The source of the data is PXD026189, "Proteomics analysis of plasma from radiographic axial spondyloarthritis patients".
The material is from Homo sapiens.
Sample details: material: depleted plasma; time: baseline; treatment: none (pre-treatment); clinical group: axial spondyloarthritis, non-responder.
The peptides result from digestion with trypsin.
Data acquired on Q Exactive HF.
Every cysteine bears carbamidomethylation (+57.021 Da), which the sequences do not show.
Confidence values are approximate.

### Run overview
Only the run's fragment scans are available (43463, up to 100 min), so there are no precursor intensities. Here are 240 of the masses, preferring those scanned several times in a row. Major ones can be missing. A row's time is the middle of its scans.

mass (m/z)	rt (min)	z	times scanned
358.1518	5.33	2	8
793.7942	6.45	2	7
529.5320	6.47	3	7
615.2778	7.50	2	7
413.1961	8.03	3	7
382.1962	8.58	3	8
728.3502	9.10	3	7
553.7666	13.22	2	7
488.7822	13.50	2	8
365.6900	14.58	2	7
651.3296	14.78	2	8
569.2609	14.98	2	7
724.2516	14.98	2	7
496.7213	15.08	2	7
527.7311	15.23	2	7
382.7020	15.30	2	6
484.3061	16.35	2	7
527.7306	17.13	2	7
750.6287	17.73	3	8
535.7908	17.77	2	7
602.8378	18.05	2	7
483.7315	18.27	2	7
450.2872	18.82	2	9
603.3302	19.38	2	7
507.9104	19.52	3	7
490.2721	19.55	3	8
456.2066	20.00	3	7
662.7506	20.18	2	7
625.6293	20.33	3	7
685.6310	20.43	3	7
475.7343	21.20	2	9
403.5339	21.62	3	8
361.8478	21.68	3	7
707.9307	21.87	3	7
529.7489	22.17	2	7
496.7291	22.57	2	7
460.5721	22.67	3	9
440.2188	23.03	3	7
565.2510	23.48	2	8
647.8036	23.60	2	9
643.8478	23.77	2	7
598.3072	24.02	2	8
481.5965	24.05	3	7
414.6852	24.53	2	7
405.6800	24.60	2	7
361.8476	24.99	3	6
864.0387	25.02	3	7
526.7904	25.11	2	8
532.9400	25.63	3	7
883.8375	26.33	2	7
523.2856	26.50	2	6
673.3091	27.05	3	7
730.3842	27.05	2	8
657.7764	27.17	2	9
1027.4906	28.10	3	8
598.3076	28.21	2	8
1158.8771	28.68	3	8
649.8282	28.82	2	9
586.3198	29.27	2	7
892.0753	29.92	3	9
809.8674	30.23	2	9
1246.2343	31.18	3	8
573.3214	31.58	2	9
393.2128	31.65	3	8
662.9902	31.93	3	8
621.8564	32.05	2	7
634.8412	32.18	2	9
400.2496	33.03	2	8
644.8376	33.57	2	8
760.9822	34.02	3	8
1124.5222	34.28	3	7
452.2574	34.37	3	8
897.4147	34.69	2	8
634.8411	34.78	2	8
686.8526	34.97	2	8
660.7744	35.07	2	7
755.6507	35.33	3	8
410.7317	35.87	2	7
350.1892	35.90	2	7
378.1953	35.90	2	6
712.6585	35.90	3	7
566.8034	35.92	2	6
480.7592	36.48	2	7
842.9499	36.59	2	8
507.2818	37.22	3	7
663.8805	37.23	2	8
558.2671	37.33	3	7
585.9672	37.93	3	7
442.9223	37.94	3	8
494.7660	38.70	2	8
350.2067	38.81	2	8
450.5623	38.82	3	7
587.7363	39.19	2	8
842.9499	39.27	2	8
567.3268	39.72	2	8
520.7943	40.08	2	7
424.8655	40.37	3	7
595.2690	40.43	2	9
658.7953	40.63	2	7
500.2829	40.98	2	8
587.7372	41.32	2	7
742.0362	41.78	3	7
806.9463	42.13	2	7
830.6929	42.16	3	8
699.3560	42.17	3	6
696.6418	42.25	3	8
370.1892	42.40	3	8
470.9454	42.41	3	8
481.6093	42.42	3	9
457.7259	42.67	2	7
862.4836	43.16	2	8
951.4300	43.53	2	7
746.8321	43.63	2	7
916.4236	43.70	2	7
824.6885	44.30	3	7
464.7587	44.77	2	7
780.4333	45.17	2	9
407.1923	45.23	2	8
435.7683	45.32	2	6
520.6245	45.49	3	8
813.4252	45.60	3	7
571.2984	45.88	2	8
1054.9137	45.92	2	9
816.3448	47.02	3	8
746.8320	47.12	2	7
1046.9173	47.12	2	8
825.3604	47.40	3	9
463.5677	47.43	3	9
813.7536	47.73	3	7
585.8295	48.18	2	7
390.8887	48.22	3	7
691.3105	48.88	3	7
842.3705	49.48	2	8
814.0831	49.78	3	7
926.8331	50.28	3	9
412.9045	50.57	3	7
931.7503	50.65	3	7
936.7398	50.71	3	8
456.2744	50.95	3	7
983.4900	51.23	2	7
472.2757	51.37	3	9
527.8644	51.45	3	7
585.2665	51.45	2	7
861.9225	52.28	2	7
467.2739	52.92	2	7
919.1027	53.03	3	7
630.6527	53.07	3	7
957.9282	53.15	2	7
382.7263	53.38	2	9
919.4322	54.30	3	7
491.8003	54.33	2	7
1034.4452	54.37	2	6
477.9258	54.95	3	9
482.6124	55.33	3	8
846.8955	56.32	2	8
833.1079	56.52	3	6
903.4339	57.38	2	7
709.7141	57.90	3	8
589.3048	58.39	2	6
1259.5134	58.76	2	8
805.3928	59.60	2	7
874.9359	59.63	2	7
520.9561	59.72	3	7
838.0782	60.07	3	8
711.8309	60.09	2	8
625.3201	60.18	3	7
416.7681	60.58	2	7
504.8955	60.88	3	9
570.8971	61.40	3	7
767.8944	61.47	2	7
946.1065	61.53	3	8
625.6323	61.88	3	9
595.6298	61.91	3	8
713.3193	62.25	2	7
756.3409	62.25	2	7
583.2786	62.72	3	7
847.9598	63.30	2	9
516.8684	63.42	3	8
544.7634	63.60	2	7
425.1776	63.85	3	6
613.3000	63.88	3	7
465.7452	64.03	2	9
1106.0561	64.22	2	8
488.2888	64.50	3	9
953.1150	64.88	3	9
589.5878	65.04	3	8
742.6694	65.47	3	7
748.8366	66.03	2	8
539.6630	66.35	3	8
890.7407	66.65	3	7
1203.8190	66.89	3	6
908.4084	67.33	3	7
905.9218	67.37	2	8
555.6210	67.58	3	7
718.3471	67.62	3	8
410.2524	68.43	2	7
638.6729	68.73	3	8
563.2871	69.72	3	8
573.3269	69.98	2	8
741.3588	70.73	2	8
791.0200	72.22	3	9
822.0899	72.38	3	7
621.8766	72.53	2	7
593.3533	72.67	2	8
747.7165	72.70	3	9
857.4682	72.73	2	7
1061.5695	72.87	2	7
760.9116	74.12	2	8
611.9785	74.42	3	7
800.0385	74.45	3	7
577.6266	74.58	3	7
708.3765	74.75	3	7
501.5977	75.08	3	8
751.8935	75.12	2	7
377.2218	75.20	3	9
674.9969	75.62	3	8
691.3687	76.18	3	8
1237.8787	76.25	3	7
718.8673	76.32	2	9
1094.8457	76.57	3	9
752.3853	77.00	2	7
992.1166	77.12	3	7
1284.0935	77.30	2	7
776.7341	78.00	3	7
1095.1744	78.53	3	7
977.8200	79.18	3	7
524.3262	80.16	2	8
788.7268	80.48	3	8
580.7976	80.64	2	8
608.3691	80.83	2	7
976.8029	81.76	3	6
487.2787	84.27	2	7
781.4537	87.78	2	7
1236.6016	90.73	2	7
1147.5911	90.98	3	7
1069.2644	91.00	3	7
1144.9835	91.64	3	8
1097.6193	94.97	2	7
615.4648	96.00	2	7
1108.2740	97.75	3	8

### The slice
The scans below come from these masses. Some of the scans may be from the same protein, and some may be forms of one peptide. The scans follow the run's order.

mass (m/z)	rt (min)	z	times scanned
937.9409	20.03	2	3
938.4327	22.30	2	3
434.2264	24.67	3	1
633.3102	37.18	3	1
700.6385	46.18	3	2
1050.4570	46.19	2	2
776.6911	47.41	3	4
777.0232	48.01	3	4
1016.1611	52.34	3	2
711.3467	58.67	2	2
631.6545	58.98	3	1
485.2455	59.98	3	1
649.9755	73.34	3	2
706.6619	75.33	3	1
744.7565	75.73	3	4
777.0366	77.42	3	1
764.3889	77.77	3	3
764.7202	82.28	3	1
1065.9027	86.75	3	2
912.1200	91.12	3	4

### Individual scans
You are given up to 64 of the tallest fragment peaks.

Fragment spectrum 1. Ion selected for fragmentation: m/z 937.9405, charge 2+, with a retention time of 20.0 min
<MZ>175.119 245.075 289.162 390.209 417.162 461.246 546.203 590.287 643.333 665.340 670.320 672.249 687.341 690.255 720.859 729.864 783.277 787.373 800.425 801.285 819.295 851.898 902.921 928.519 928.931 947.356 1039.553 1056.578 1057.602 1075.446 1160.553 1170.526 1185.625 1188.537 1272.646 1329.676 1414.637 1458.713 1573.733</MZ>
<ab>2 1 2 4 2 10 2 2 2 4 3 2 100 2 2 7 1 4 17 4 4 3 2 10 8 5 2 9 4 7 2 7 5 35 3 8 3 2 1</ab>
Best hit: ATEDEGSEQKIPEATNR
Posterior probability: 0.99
Protein: Antithrombin-III (SERPINC1, P01008)
Peaks accounted for: [(687.341, "y6"), (1188.537, "b11"), (800.425, "y7"), (461.246, "y4"), (928.519, "y8"), (1056.578, "y9"), (1329.676, "y12"), (928.931, "parent-H2O++"), (729.864, "y13++"), (1170.526, "b11-H2O"), (1075.446, "b10"), (947.356, "b9"), (1185.625, "y10"), (665.340, "y12++"), (801.285, "b8-H2O"), (787.373, "y14++"), (390.209, "y3"), (819.295, "b8"), (670.320, "y6-NH3"), (1272.646, "y11"), (1414.637, "b13"), (851.898, "y15++"), (672.249, "b7-H2O"), (546.203, "b5"), (1458.713, "y13"), (417.162, "b4"), (175.119, "y1"), (690.255, "b7"), (720.859, "y13-H2O++"), (590.287, "y5"), (289.162, "y2"), (1039.553, "y9-NH3"), (245.075, "internal ED"), (1573.733, "y14")]

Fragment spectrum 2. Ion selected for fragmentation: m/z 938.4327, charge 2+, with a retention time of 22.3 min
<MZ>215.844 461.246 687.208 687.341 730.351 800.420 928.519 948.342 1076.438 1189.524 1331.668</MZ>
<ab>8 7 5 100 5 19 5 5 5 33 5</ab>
Relative to scan 1, this peptide measures about 0.98 Da heavier. Shared peaks include that scan's y4, y6, y7 and y8. Moved by the same mass, divided by the ion's charge: that scan's b9 to 948.342, b10 to 1076.438, b11 to 1189.524, y13++ to 730.351.
Best hit: ATEDEGSEQ(+0.98)KIPEATNR
Posterior probability: 0.80
Protein: Antithrombin-III (SERPINC1, P01008), if the peptide is right
Peaks accounted for: [(687.341, "y6"), (1189.524, "b11"), (800.420, "y7"), (461.246, "y4"), (730.351, "y13++"), (1076.438, "b10"), (928.519, "y8"), (948.342, "b9")]

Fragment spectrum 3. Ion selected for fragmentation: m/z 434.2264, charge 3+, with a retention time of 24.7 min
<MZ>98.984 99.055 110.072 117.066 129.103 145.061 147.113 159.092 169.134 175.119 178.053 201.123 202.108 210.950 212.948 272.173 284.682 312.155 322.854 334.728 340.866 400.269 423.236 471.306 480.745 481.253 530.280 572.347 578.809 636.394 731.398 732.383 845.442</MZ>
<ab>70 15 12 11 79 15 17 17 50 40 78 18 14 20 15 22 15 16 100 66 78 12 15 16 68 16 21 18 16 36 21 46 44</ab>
Best hit: GSPVDICTAKPR
Posterior probability: 0.99
Protein: Antithrombin-III (SERPINC1, P01008)
Peaks accounted for: [(480.745, "y8++"), (732.383, "y6"), (175.119, "y1"), (272.173, "y2"), (530.280, "y9++"), (572.347, "y5"), (578.809, "y10++"), (471.306, "y4"), (312.155, "internal PVD"), (423.236, "y7++"), (145.061, "b2"), (400.269, "y3"), (117.066, "a2")]

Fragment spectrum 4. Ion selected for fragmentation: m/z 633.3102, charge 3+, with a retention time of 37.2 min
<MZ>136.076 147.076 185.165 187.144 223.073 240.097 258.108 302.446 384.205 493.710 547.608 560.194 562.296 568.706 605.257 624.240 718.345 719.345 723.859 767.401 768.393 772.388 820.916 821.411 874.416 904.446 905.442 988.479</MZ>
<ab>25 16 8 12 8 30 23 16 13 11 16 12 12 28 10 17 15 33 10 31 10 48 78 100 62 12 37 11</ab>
Best hit: EQPPSLTRN(+0.98)GPLSCGQR
Posterior probability: 0.35
Protein: Coagulation factor XII (F12, P00748), if the peptide is right
Peaks accounted for: [(821.411, "y15++ isotope"), (820.916, "y15++"), (874.416, "y8"), (772.388, "y14++"), (240.097, "b2-H2O"), (258.108, "b2"), (547.608, "y15+++"), (723.859, "y13++")]

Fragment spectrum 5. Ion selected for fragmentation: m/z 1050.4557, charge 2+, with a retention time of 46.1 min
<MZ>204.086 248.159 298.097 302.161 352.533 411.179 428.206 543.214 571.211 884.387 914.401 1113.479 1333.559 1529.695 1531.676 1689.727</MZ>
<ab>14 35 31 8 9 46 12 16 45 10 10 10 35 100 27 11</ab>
Best hit: LCHCPVGYTGAFCDVDTK
Posterior probability: 0.90
Protein: Coagulation factor XII (F12, P00748)
Peaks accounted for: [(1529.695, "y14"), (411.179, "b3"), (571.211, "b4"), (1333.559, "y12"), (248.159, "y2"), (298.097, "internal CH"), (543.214, "a4"), (1689.727, "y15"), (884.387, "y7"), (1113.479, "y10")]

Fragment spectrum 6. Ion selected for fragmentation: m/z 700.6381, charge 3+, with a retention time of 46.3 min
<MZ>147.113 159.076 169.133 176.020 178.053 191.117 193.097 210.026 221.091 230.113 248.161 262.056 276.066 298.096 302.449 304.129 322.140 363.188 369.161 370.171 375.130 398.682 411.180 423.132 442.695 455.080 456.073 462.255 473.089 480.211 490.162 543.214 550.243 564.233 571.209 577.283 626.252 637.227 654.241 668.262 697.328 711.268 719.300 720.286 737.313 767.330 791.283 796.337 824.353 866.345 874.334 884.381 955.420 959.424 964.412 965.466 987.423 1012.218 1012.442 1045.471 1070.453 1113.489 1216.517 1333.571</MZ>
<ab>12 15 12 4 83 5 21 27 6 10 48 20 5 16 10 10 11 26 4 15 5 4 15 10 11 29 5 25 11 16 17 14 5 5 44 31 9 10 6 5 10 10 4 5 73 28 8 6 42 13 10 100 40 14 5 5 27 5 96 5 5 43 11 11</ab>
The same neutral mass as scan 5, in a different charge state and at about the same time. The peaks in common include scan 5's b3, b4, y2, y7, y10 and y12.
Best hit: LCHCPVGYTGAFCDVDTK
Posterior probability: 0.99
Protein: Coagulation factor XII (F12, P00748)
Peaks accounted for: [(884.381, "y7"), (1012.442, "y9"), (737.313, "y6"), (248.161, "y2"), (571.209, "b4"), (1113.489, "y10"), (824.353, "b7"), (955.420, "y8"), (577.283, "y5"), (767.330, "b6"), (987.423, "b8"), (363.188, "y3"), (462.255, "y4"), (193.097, "internal GY-CO"), (490.162, "internal CDVD"), (298.096, "internal CH"), (159.076, "internal TG"), (411.180, "b3"), (543.214, "a4"), (959.424, "a8"), (147.113, "y1"), (1333.571, "y12"), (442.695, "y7++"), (322.140, "internal GYT"), (1216.517, "b11"), (423.132, "internal FCD"), (230.113, "internal TGA"), (304.129, "internal GYT-H2O"), (221.091, "internal GY"), (720.286, "y6-NH3"), (375.130, "internal CDV"), (276.066, "internal CD"), (668.262, "b5"), (1070.453, "b9-H2O"), (369.161, "y6++"), (719.300, "y6-H2O")]

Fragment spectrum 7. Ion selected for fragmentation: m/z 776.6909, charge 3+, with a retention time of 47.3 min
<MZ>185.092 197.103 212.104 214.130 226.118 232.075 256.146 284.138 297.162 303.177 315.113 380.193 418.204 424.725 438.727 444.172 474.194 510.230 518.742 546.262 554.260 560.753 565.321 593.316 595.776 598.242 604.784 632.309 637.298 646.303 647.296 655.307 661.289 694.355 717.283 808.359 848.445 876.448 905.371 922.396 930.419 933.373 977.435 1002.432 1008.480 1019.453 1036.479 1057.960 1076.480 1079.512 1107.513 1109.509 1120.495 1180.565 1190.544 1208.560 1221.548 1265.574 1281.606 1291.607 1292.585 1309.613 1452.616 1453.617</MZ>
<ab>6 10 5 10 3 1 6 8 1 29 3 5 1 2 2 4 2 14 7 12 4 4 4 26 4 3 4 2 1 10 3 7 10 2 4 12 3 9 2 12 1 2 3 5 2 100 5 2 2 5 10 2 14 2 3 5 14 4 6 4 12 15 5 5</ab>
Best hit: GRPGPQPWCATTPNFDQDQR
Posterior probability: 0.99
Protein: Coagulation factor XII (F12, P00748)
Peaks accounted for: [(1019.453, "y8"), (303.177, "y2"), (593.316, "b6"), (1309.613, "b12"), (1120.495, "y9"), (510.230, "y8++"), (1221.548, "y10"), (808.359, "y6"), (922.396, "y7"), (1292.585, "y11"), (546.262, "y4"), (214.130, "b2"), (197.103, "b2-NH3"), (646.303, "b12-H2O++"), (661.289, "y5"), (1107.513, "b10"), (876.448, "b8"), (284.138, "internal PW"), (518.742, "b9++"), (655.307, "b12++"), (1281.606, "a12"), (256.146, "internal PW-CO"), (1079.512, "a10"), (212.104, "internal PN"), (1208.560, "b11"), (1036.479, "b9"), (380.193, "internal PGPQ"), (1002.432, "y8-NH3"), (1453.617, "y12 isotope"), (1452.616, "y12"), (444.172, "internal PWC"), (554.260, "b10++"), (1291.607, "b12-H2O"), (595.776, "b11-H2O++"), (604.784, "b11++"), (717.283, "internal PNFDQD"), (560.753, "y9++"), (565.321, "a6"), (848.445, "a8"), (1190.544, "b11-H2O"), (226.118, "internal PQ"), (905.371, "y7-NH3"), (1057.960, "y18++"), (438.727, "b8++"), (474.194, "internal PNFD"), (1180.565, "a11"), (1008.480, "a9"), (418.204, "y3"), (297.162, "b6++"), (232.075, "internal CA")]

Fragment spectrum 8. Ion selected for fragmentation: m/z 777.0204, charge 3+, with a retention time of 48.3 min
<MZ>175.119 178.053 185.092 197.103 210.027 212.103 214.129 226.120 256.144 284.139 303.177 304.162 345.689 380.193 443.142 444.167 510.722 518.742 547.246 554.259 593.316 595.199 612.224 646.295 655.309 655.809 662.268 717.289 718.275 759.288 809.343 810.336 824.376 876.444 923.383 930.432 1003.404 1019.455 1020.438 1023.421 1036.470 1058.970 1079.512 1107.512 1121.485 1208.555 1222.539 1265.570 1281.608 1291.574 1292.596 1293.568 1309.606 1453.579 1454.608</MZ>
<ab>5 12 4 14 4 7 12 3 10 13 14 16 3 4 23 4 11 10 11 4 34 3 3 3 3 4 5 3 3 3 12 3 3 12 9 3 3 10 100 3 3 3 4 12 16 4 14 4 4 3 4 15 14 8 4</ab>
Best hit: GRPGPQPWCATTPNFDQDQ(+0.98)R
Posterior probability: 0.50
Not ruled out: GRPGPQPWCATTPNFDQ(+0.98)DQR, 0.50
Protein: Coagulation factor XII (F12, P00748)
Fragments explained for the leading candidate: [(1020.438, "y8"), (593.316, "b6"), (304.162, "y2"), (1121.485, "y9"), (1293.568, "y11"), (197.103, "b2-NH3"), (1309.606, "b12"), (1222.539, "y10"), (284.139, "internal PW"), (214.129, "b2"), (809.343, "y6"), (1107.512, "b10"), (876.444, "b8"), (547.246, "y4"), (510.722, "y8++"), (1019.455, "b9-NH3"), (518.742, "b9++"), (256.144, "internal PW-CO"), (923.383, "y7"), (212.103, "internal PN"), (662.268, "y5"), (175.119, "y1"), (380.193, "internal PGPQ"), (554.259, "b10++"), (1292.596, "b12-NH3"), (655.809, "b12++ isotope"), (1208.555, "b11"), (1079.512, "a10"), (1281.608, "a12"), (444.167, "internal PWC"), (646.295, "b12-H2O++"), (1036.470, "b9"), (1003.404, "y8-NH3"), (655.309, "b12++"), (226.120, "internal PQ"), (345.689, "b7++")]

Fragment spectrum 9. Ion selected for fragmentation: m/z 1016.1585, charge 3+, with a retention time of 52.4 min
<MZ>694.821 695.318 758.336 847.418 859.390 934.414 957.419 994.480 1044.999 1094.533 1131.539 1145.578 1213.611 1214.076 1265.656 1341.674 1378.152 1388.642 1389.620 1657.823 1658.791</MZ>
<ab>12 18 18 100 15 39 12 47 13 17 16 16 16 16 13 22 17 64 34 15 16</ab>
Best hit: unknown

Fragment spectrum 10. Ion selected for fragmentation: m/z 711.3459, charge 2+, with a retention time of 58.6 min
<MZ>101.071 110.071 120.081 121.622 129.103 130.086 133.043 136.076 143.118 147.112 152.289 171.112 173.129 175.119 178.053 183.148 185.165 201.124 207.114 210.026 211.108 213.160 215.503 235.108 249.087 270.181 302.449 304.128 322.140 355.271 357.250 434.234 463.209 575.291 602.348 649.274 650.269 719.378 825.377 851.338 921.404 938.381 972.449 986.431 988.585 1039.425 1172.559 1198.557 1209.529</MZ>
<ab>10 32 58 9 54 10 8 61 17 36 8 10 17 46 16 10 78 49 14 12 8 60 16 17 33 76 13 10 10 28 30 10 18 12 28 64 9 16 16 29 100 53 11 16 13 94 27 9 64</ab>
Best hit: LVGITSW(+15.99)GEGCAR
Posterior probability: 0.90
Protein: Plasma kallikrein (KLKB1, P03952)
Peaks accounted for: [(1039.425, "y9"), (185.165, "a2"), (270.181, "b3"), (1209.529, "y11"), (649.274, "y6"), (213.160, "b2"), (938.381, "y8"), (175.119, "y1"), (851.338, "y7"), (463.209, "y4"), (143.118, "internal GI-CO"), (171.112, "internal GI"), (133.043, "immonium C(cam)")]

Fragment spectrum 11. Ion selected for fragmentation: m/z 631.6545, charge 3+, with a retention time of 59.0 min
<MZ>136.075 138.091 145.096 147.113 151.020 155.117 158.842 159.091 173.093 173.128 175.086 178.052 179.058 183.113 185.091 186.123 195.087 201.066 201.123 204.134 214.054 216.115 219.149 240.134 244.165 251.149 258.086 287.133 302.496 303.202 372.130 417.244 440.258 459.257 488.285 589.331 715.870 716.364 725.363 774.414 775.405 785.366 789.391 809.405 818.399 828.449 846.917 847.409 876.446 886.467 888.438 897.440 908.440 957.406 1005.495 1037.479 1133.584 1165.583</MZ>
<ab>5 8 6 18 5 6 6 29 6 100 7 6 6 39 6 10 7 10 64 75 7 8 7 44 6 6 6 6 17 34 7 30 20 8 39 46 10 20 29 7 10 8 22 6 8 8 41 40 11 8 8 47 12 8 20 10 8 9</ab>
Best hit: VTGWGNLKETW(+31.99)TANVGK
Posterior probability: 0.40
Not ruled out: VTGW(+31.99)GNLKETWTANVGK, 0.20
Protein: Prothrombin (F2, P00734), if the peptide is right
Fragments explained for the leading candidate: [(173.128, "a2"), (204.134, "y2"), (201.123, "b2"), (897.440, "y16++"), (589.331, "y6"), (240.134, "b3-H2O"), (846.917, "y15++"), (183.113, "b2-H2O"), (488.285, "y5"), (303.202, "y3"), (417.244, "y4"), (725.363, "y13++"), (159.091, "immonium W"), (789.391, "y7-H2O"), (716.364, "y13-H2O++"), (147.113, "y1"), (908.440, "y8"), (186.123, "y2-H2O"), (1037.479, "y9"), (1165.583, "y10"), (888.438, "y16-H2O++"), (818.399, "y14++"), (809.405, "y14-H2O++"), (173.093, "internal TA"), (145.096, "internal TA-CO"), (287.133, "internal TAN")]

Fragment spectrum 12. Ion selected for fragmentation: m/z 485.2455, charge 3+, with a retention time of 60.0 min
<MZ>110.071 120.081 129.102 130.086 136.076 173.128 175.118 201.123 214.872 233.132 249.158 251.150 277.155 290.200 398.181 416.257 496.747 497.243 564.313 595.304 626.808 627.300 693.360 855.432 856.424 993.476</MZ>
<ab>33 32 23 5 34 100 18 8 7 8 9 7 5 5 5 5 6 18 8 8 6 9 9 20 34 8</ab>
Best hit: SLM(+15.99)LHYEFLQ(+0.98)R
Posterior probability: 0.85
Protein: Complement component C8 beta chain (C8B, P07358)
Peaks accounted for: [(173.128, "a2"), (856.424, "y6"), (136.076, "immonium Y"), (110.071, "immonium H"), (120.081, "immonium F"), (175.118, "y1"), (497.243, "y7++"), (693.360, "y5"), (627.300, "y9++"), (993.476, "y7"), (595.304, "y9-CH4SO++"), (201.123, "b2"), (564.313, "y4"), (251.150, "internal LH")]

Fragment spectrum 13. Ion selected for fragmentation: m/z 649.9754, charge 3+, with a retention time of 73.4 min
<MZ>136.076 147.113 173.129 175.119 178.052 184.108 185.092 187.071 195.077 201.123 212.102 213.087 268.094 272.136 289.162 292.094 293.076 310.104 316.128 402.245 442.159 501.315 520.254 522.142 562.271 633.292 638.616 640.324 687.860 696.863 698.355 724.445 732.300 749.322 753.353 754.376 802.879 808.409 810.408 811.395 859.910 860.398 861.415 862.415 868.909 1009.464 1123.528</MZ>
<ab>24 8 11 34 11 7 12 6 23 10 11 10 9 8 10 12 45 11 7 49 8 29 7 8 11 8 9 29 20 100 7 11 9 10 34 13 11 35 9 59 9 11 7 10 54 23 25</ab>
Best hit: NPDNDIRPW(+31.99)CFVLNR
Posterior probability: 0.90
Protein: Coagulation factor XII (F12, P00748)
Peaks accounted for: [(696.863, "y10++"), (811.395, "y12++"), (868.909, "y13++"), (402.245, "y3"), (808.409, "y6"), (175.119, "y1"), (640.324, "y9++"), (501.315, "y4"), (1123.528, "y8"), (1009.464, "y7-NH3"), (195.077, "b2-NH3"), (754.376, "y11++"), (185.092, "internal PD-CO"), (212.102, "b2"), (310.104, "b3-NH3"), (860.398, "y13-NH3++"), (562.271, "y8++"), (802.879, "y12-NH3++"), (213.087, "internal PD"), (289.162, "y2"), (859.910, "y13-H2O++"), (272.136, "y2-NH3"), (442.159, "internal PDND"), (184.108, "a2"), (316.128, "internal PW(+31.99)")]

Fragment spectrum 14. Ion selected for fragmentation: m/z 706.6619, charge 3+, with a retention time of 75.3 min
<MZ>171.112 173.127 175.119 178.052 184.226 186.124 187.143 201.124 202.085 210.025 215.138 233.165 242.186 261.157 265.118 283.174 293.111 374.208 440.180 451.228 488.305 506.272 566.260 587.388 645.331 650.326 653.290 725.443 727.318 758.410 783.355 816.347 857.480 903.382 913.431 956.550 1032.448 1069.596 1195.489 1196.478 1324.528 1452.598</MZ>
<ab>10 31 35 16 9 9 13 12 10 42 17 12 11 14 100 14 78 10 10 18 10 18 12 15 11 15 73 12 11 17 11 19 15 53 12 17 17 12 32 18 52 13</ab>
Best hit: YEFILKEYESYSDFER
Posterior probability: 0.99
Protein: Complement component C8 beta chain (C8B, P07358)
Peaks accounted for: [(265.118, "a2"), (293.111, "b2"), (653.290, "y5"), (903.382, "y7"), (1324.528, "y10"), (175.119, "y1"), (1195.489, "y9"), (816.347, "y6"), (451.228, "y3"), (261.157, "internal FI"), (913.431, "y14++"), (233.165, "internal FI-CO"), (566.260, "y4"), (242.186, "internal LK"), (783.355, "y12++"), (440.180, "b3")]

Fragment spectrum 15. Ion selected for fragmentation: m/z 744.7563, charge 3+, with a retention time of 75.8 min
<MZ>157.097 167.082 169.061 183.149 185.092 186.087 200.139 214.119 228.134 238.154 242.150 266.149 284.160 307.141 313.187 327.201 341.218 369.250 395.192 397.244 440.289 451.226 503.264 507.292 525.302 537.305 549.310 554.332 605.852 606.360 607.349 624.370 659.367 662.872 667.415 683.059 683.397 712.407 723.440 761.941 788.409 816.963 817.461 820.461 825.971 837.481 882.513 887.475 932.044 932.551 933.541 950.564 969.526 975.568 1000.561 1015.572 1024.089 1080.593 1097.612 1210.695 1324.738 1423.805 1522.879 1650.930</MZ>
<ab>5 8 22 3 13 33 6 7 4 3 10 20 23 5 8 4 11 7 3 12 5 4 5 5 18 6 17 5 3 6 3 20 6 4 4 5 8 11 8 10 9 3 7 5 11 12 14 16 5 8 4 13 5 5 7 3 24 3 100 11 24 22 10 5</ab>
Best hit: GQPSVLQVVNLPIVERPVCK
Posterior probability: 0.99
Protein: Prothrombin (F2, P00734)
Peaks accounted for: [(1097.612, "y9"), (186.087, "b2"), (1024.089, "y18++"), (1324.738, "y11"), (284.160, "internal PSV"), (169.061, "b2-NH3"), (1423.805, "y12"), (266.149, "internal PSV-H2O"), (624.370, "internal PSVLQV"), (525.302, "internal PSVLQ"), (549.310, "y9++"), (887.475, "y7"), (882.513, "y15++"), (185.092, "internal PS"), (397.244, "internal PSVL"), (825.971, "y14++"), (712.407, "y12++"), (341.218, "internal VLQ"), (1210.695, "y10"), (242.150, "internal LQ"), (761.941, "y13++"), (1522.879, "y13"), (788.409, "y6"), (683.397, "y18+++ isotope"), (932.551, "y16++ isotope"), (167.082, "internal PS-H2O"), (313.187, "internal VVN"), (1000.561, "y8"), (817.461, "y14-NH3++"), (214.119, "internal VN"), (659.367, "y5"), (200.139, "internal QV-CO"), (683.059, "y18+++"), (932.044, "y16++"), (503.264, "y4"), (307.141, "y2"), (157.097, "internal PS-CO"), (975.568, "y17++"), (1650.930, "y14"), (440.289, "internal VLQV"), (327.201, "internal QVV"), (451.226, "b5-H2O"), (662.872, "y11++"), (228.134, "internal QV"), (816.963, "y14-H2O++"), (1015.572, "y18-NH3++"), (1080.593, "y9-NH3"), (605.852, "y10++")]

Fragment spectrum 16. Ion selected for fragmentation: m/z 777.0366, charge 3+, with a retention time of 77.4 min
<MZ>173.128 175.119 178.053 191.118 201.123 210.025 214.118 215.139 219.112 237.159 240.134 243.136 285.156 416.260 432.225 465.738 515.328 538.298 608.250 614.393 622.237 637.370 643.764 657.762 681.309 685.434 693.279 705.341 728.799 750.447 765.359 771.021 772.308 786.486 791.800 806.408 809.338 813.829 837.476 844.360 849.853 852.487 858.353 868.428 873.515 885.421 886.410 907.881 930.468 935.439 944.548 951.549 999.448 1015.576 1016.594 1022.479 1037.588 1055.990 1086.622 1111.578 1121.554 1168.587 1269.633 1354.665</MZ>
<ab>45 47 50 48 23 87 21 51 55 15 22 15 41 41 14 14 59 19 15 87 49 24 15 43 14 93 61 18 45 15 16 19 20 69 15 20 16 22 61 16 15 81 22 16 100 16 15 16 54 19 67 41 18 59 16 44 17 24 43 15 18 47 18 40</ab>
Best hit: AFLEVNEEGSEAAASTAVVIAGR with a potassium ion in place of a proton (+37.956 Da) (unlocalised)
Posterior probability: 0.90
Protein: Antithrombin-III (SERPINC1, P01008)
Peaks accounted for: [(873.515, "y9"), (685.434, "y7"), (614.393, "y6"), (786.486, "y8"), (944.548, "y10"), (1015.576, "y11"), (515.328, "y5"), (219.112, "b2"), (191.118, "a2"), (175.119, "y1"), (1086.622, "y12"), (416.260, "y4"), (1055.990, "y21++"), (214.118, "internal AAA"), (999.448, "y20++")]

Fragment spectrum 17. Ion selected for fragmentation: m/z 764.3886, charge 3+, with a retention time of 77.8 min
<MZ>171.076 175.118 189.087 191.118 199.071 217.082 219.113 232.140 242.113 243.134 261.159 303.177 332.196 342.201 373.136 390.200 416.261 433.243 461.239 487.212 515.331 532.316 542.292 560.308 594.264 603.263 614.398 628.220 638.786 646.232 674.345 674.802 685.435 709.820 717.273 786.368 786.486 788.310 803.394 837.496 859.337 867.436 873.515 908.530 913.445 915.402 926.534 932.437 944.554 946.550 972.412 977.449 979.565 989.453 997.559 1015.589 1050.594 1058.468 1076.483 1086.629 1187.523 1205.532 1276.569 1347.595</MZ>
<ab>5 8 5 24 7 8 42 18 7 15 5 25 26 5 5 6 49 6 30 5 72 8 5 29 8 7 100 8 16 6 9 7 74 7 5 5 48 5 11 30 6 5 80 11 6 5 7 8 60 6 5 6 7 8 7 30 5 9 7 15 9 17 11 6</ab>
Compared with scan 16, the neutral mass is about 37.94 Da lighter. The peaks in common include scan 16's y5, y6, y7, y8, y9, y10, y11 and y12.
Best hit: AFLEVNEEGSEAAASTAVVIAGR
Posterior probability: 0.99
Protein: Antithrombin-III (SERPINC1, P01008)
Peaks accounted for: [(614.398, "y6"), (873.515, "y9"), (685.435, "y7"), (515.331, "y5"), (944.554, "y10"), (416.261, "y4"), (786.486, "y8"), (219.113, "b2"), (1015.589, "y11"), (461.239, "b4"), (560.308, "b5"), (332.196, "b3"), (303.177, "y3"), (191.118, "a2"), (232.140, "y2"), (1205.532, "b11"), (243.134, "internal LE"), (1086.629, "y12"), (1276.569, "b12"), (803.394, "b7"), (1187.523, "b11-H2O"), (674.345, "b6"), (932.437, "b8"), (532.316, "a5"), (175.118, "y1"), (217.082, "internal SE"), (989.453, "b9"), (926.534, "y10-H2O"), (1076.483, "b10"), (199.071, "internal SE-H2O"), (390.200, "internal FLE"), (1347.595, "b13"), (433.243, "a4"), (915.402, "b8-NH3"), (171.076, "internal ST-H2O"), (342.201, "internal LEV"), (542.292, "b5-H2O"), (373.136, "internal NEE"), (189.087, "internal ST"), (786.368, "b7-NH3"), (261.159, "internal FL")]

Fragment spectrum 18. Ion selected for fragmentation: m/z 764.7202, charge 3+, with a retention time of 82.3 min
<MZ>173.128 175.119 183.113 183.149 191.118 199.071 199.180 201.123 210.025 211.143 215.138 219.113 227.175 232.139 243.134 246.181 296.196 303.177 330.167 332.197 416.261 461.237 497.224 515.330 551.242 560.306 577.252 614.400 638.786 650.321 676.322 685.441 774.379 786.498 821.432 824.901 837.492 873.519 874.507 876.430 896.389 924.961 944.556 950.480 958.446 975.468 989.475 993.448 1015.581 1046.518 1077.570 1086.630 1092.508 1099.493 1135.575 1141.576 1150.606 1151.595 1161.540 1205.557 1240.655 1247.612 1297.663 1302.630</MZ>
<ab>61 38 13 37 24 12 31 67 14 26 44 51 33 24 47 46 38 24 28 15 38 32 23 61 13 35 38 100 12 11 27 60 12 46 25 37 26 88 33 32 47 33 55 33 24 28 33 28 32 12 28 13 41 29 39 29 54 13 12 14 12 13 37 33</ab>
Best hit: AFLEVN(+0.98)EEGSEAAASTAVVIAGR
Posterior probability: 0.25
Not ruled out: AFLEVNEEGSEAAASTAVVIAGR with an M+1 precursor, 0.15
Protein: Antithrombin-III (SERPINC1, P01008), if the peptide is right
Fragments explained for the leading candidate: [(614.400, "y6"), (873.519, "y9"), (515.330, "y5"), (685.441, "y7"), (944.556, "y10"), (219.113, "b2"), (786.498, "y8"), (416.261, "y4"), (175.119, "y1"), (560.306, "b5"), (1015.581, "y11"), (461.237, "b4"), (232.139, "y2"), (303.177, "y3"), (191.118, "a2"), (332.197, "b3"), (1086.630, "y12")]

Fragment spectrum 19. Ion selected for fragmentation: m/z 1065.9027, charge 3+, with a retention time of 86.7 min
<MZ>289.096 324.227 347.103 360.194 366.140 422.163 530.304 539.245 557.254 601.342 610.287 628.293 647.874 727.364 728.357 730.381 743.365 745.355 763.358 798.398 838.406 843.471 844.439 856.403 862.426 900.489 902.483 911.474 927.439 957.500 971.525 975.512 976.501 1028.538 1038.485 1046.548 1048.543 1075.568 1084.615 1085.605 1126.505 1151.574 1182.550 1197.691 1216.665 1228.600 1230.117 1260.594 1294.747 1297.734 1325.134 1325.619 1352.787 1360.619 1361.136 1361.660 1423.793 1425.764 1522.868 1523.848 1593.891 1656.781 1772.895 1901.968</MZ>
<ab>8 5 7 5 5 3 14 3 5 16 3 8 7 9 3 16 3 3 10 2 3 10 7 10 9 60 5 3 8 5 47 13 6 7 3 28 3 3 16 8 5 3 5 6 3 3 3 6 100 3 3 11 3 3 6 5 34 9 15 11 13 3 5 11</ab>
Best hit: EGKEYGVVLAPDGSTVAVEPLLAGLEAGLQGR
Posterior probability: 0.99
Protein: N-acetylmuramoyl-L-alanine amidase (PGLYRP2, Q96PD5)
Peaks accounted for: [(1294.747, "y13"), (900.489, "y9"), (971.525, "y10"), (1423.793, "y14"), (1046.548, "b10"), (730.381, "y7"), (1084.615, "y11"), (601.342, "y6"), (1522.868, "y15"), (530.304, "y5"), (975.512, "b9"), (1593.891, "y16"), (1901.968, "b19"), (763.358, "b7"), (843.471, "y8"), (862.426, "b8"), (1028.538, "b10-H2O"), (647.874, "y13++"), (1197.691, "y12"), (1772.895, "b18"), (557.254, "internal PDGSTV"), (324.227, "internal PLL"), (957.500, "b9-H2O"), (360.194, "y3"), (745.355, "b7-H2O"), (1075.568, "y22++"), (743.365, "b15-H2O++"), (1656.781, "b17-NH3")]

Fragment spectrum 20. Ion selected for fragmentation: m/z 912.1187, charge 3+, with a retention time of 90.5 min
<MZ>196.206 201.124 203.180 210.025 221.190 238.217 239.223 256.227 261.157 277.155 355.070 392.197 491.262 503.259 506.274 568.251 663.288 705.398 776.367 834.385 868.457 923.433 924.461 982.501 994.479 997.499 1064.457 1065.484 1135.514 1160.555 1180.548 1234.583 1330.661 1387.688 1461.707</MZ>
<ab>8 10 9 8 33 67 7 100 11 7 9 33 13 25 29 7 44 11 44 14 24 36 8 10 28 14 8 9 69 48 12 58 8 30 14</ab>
Best hit: DFGTHYITEAVLGGIYEYTLVMNK
Posterior probability: 0.99
Protein: Complement component C8 beta chain (C8B, P07358)
Peaks accounted for: [(1135.514, "b10"), (1234.583, "b11"), (1160.555, "y9"), (392.197, "y3"), (1387.688, "y12"), (868.457, "y7"), (834.385, "b7"), (1461.707, "b14"), (997.499, "y8"), (491.262, "y4"), (705.398, "y6"), (261.157, "y2"), (1064.457, "b9"), (1330.661, "y11"), (568.251, "b10++"), (277.155, "internal YI")]

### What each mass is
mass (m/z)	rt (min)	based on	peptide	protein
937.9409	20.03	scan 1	ATEDEGSEQKIPEATNR	SERPINC1
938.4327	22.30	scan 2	ATEDEGSEQ(+0.98)KIPEATNR (uncertain)	SERPINC1, if the peptide is right
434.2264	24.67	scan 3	GSPVDICTAKPR	SERPINC1
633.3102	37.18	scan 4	EQPPSLTRN(+0.98)GPLSCGQR (only a guess)	F12, if the peptide is right
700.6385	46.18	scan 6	LCHCPVGYTGAFCDVDTK	F12
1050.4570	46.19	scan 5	LCHCPVGYTGAFCDVDTK	F12
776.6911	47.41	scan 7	GRPGPQPWCATTPNFDQDQR	F12
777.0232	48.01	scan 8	GRPGPQPWCATTPNFDQDQ(+0.98)R (site uncertain)	F12
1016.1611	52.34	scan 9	no label	-
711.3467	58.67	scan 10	LVGITSW(+15.99)GEGCAR	KLKB1
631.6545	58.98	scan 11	VTGWGNLKETW(+31.99)TANVGK (only a guess)	F2, if the peptide is right
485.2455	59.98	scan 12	SLM(+15.99)LHYEFLQ(+0.98)R	C8B
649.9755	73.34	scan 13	NPDNDIRPW(+31.99)CFVLNR	F12
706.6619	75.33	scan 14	YEFILKEYESYSDFER	C8B
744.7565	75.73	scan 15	GQPSVLQVVNLPIVERPVCK	F2
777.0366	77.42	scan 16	AFLEVNEEGSEAAASTAVVIAGR with a potassium ion in place of a proton (+37.956 Da); the site is not settled	SERPINC1
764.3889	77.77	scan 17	AFLEVNEEGSEAAASTAVVIAGR	SERPINC1
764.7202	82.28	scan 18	AFLEVN(+0.98)EEGSEAAASTAVVIAGR (only a guess)	SERPINC1, if the peptide is right
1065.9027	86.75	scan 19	EGKEYGVVLAPDGSTVAVEPLLAGLEAGLQGR	PGLYRP2
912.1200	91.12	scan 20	DFGTHYITEAVLGGIYEYTLVMNK	C8B

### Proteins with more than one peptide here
- Scans 1, 3, 16 and 17: 3 peptides of Antithrombin-III (SERPINC1, P01008). These scans cover residues 34-45, 62-78 and 403-425 of its 464 residues. Scans 2 and 18 may belong here too.
- Scans 5, 6, 7, 8 and 13: 3 peptides of Coagulation factor XII (F12, P00748). These scans cover residues 65-84, 197-214 and 268-282 of its 615 residues. Scan 4 may belong here too.
- Scans 12, 14 and 20: 3 peptides of Complement component C8 beta chain (C8B, P07358). These scans cover residues 227-242, 310-320 and 339-362 of its 591 residues.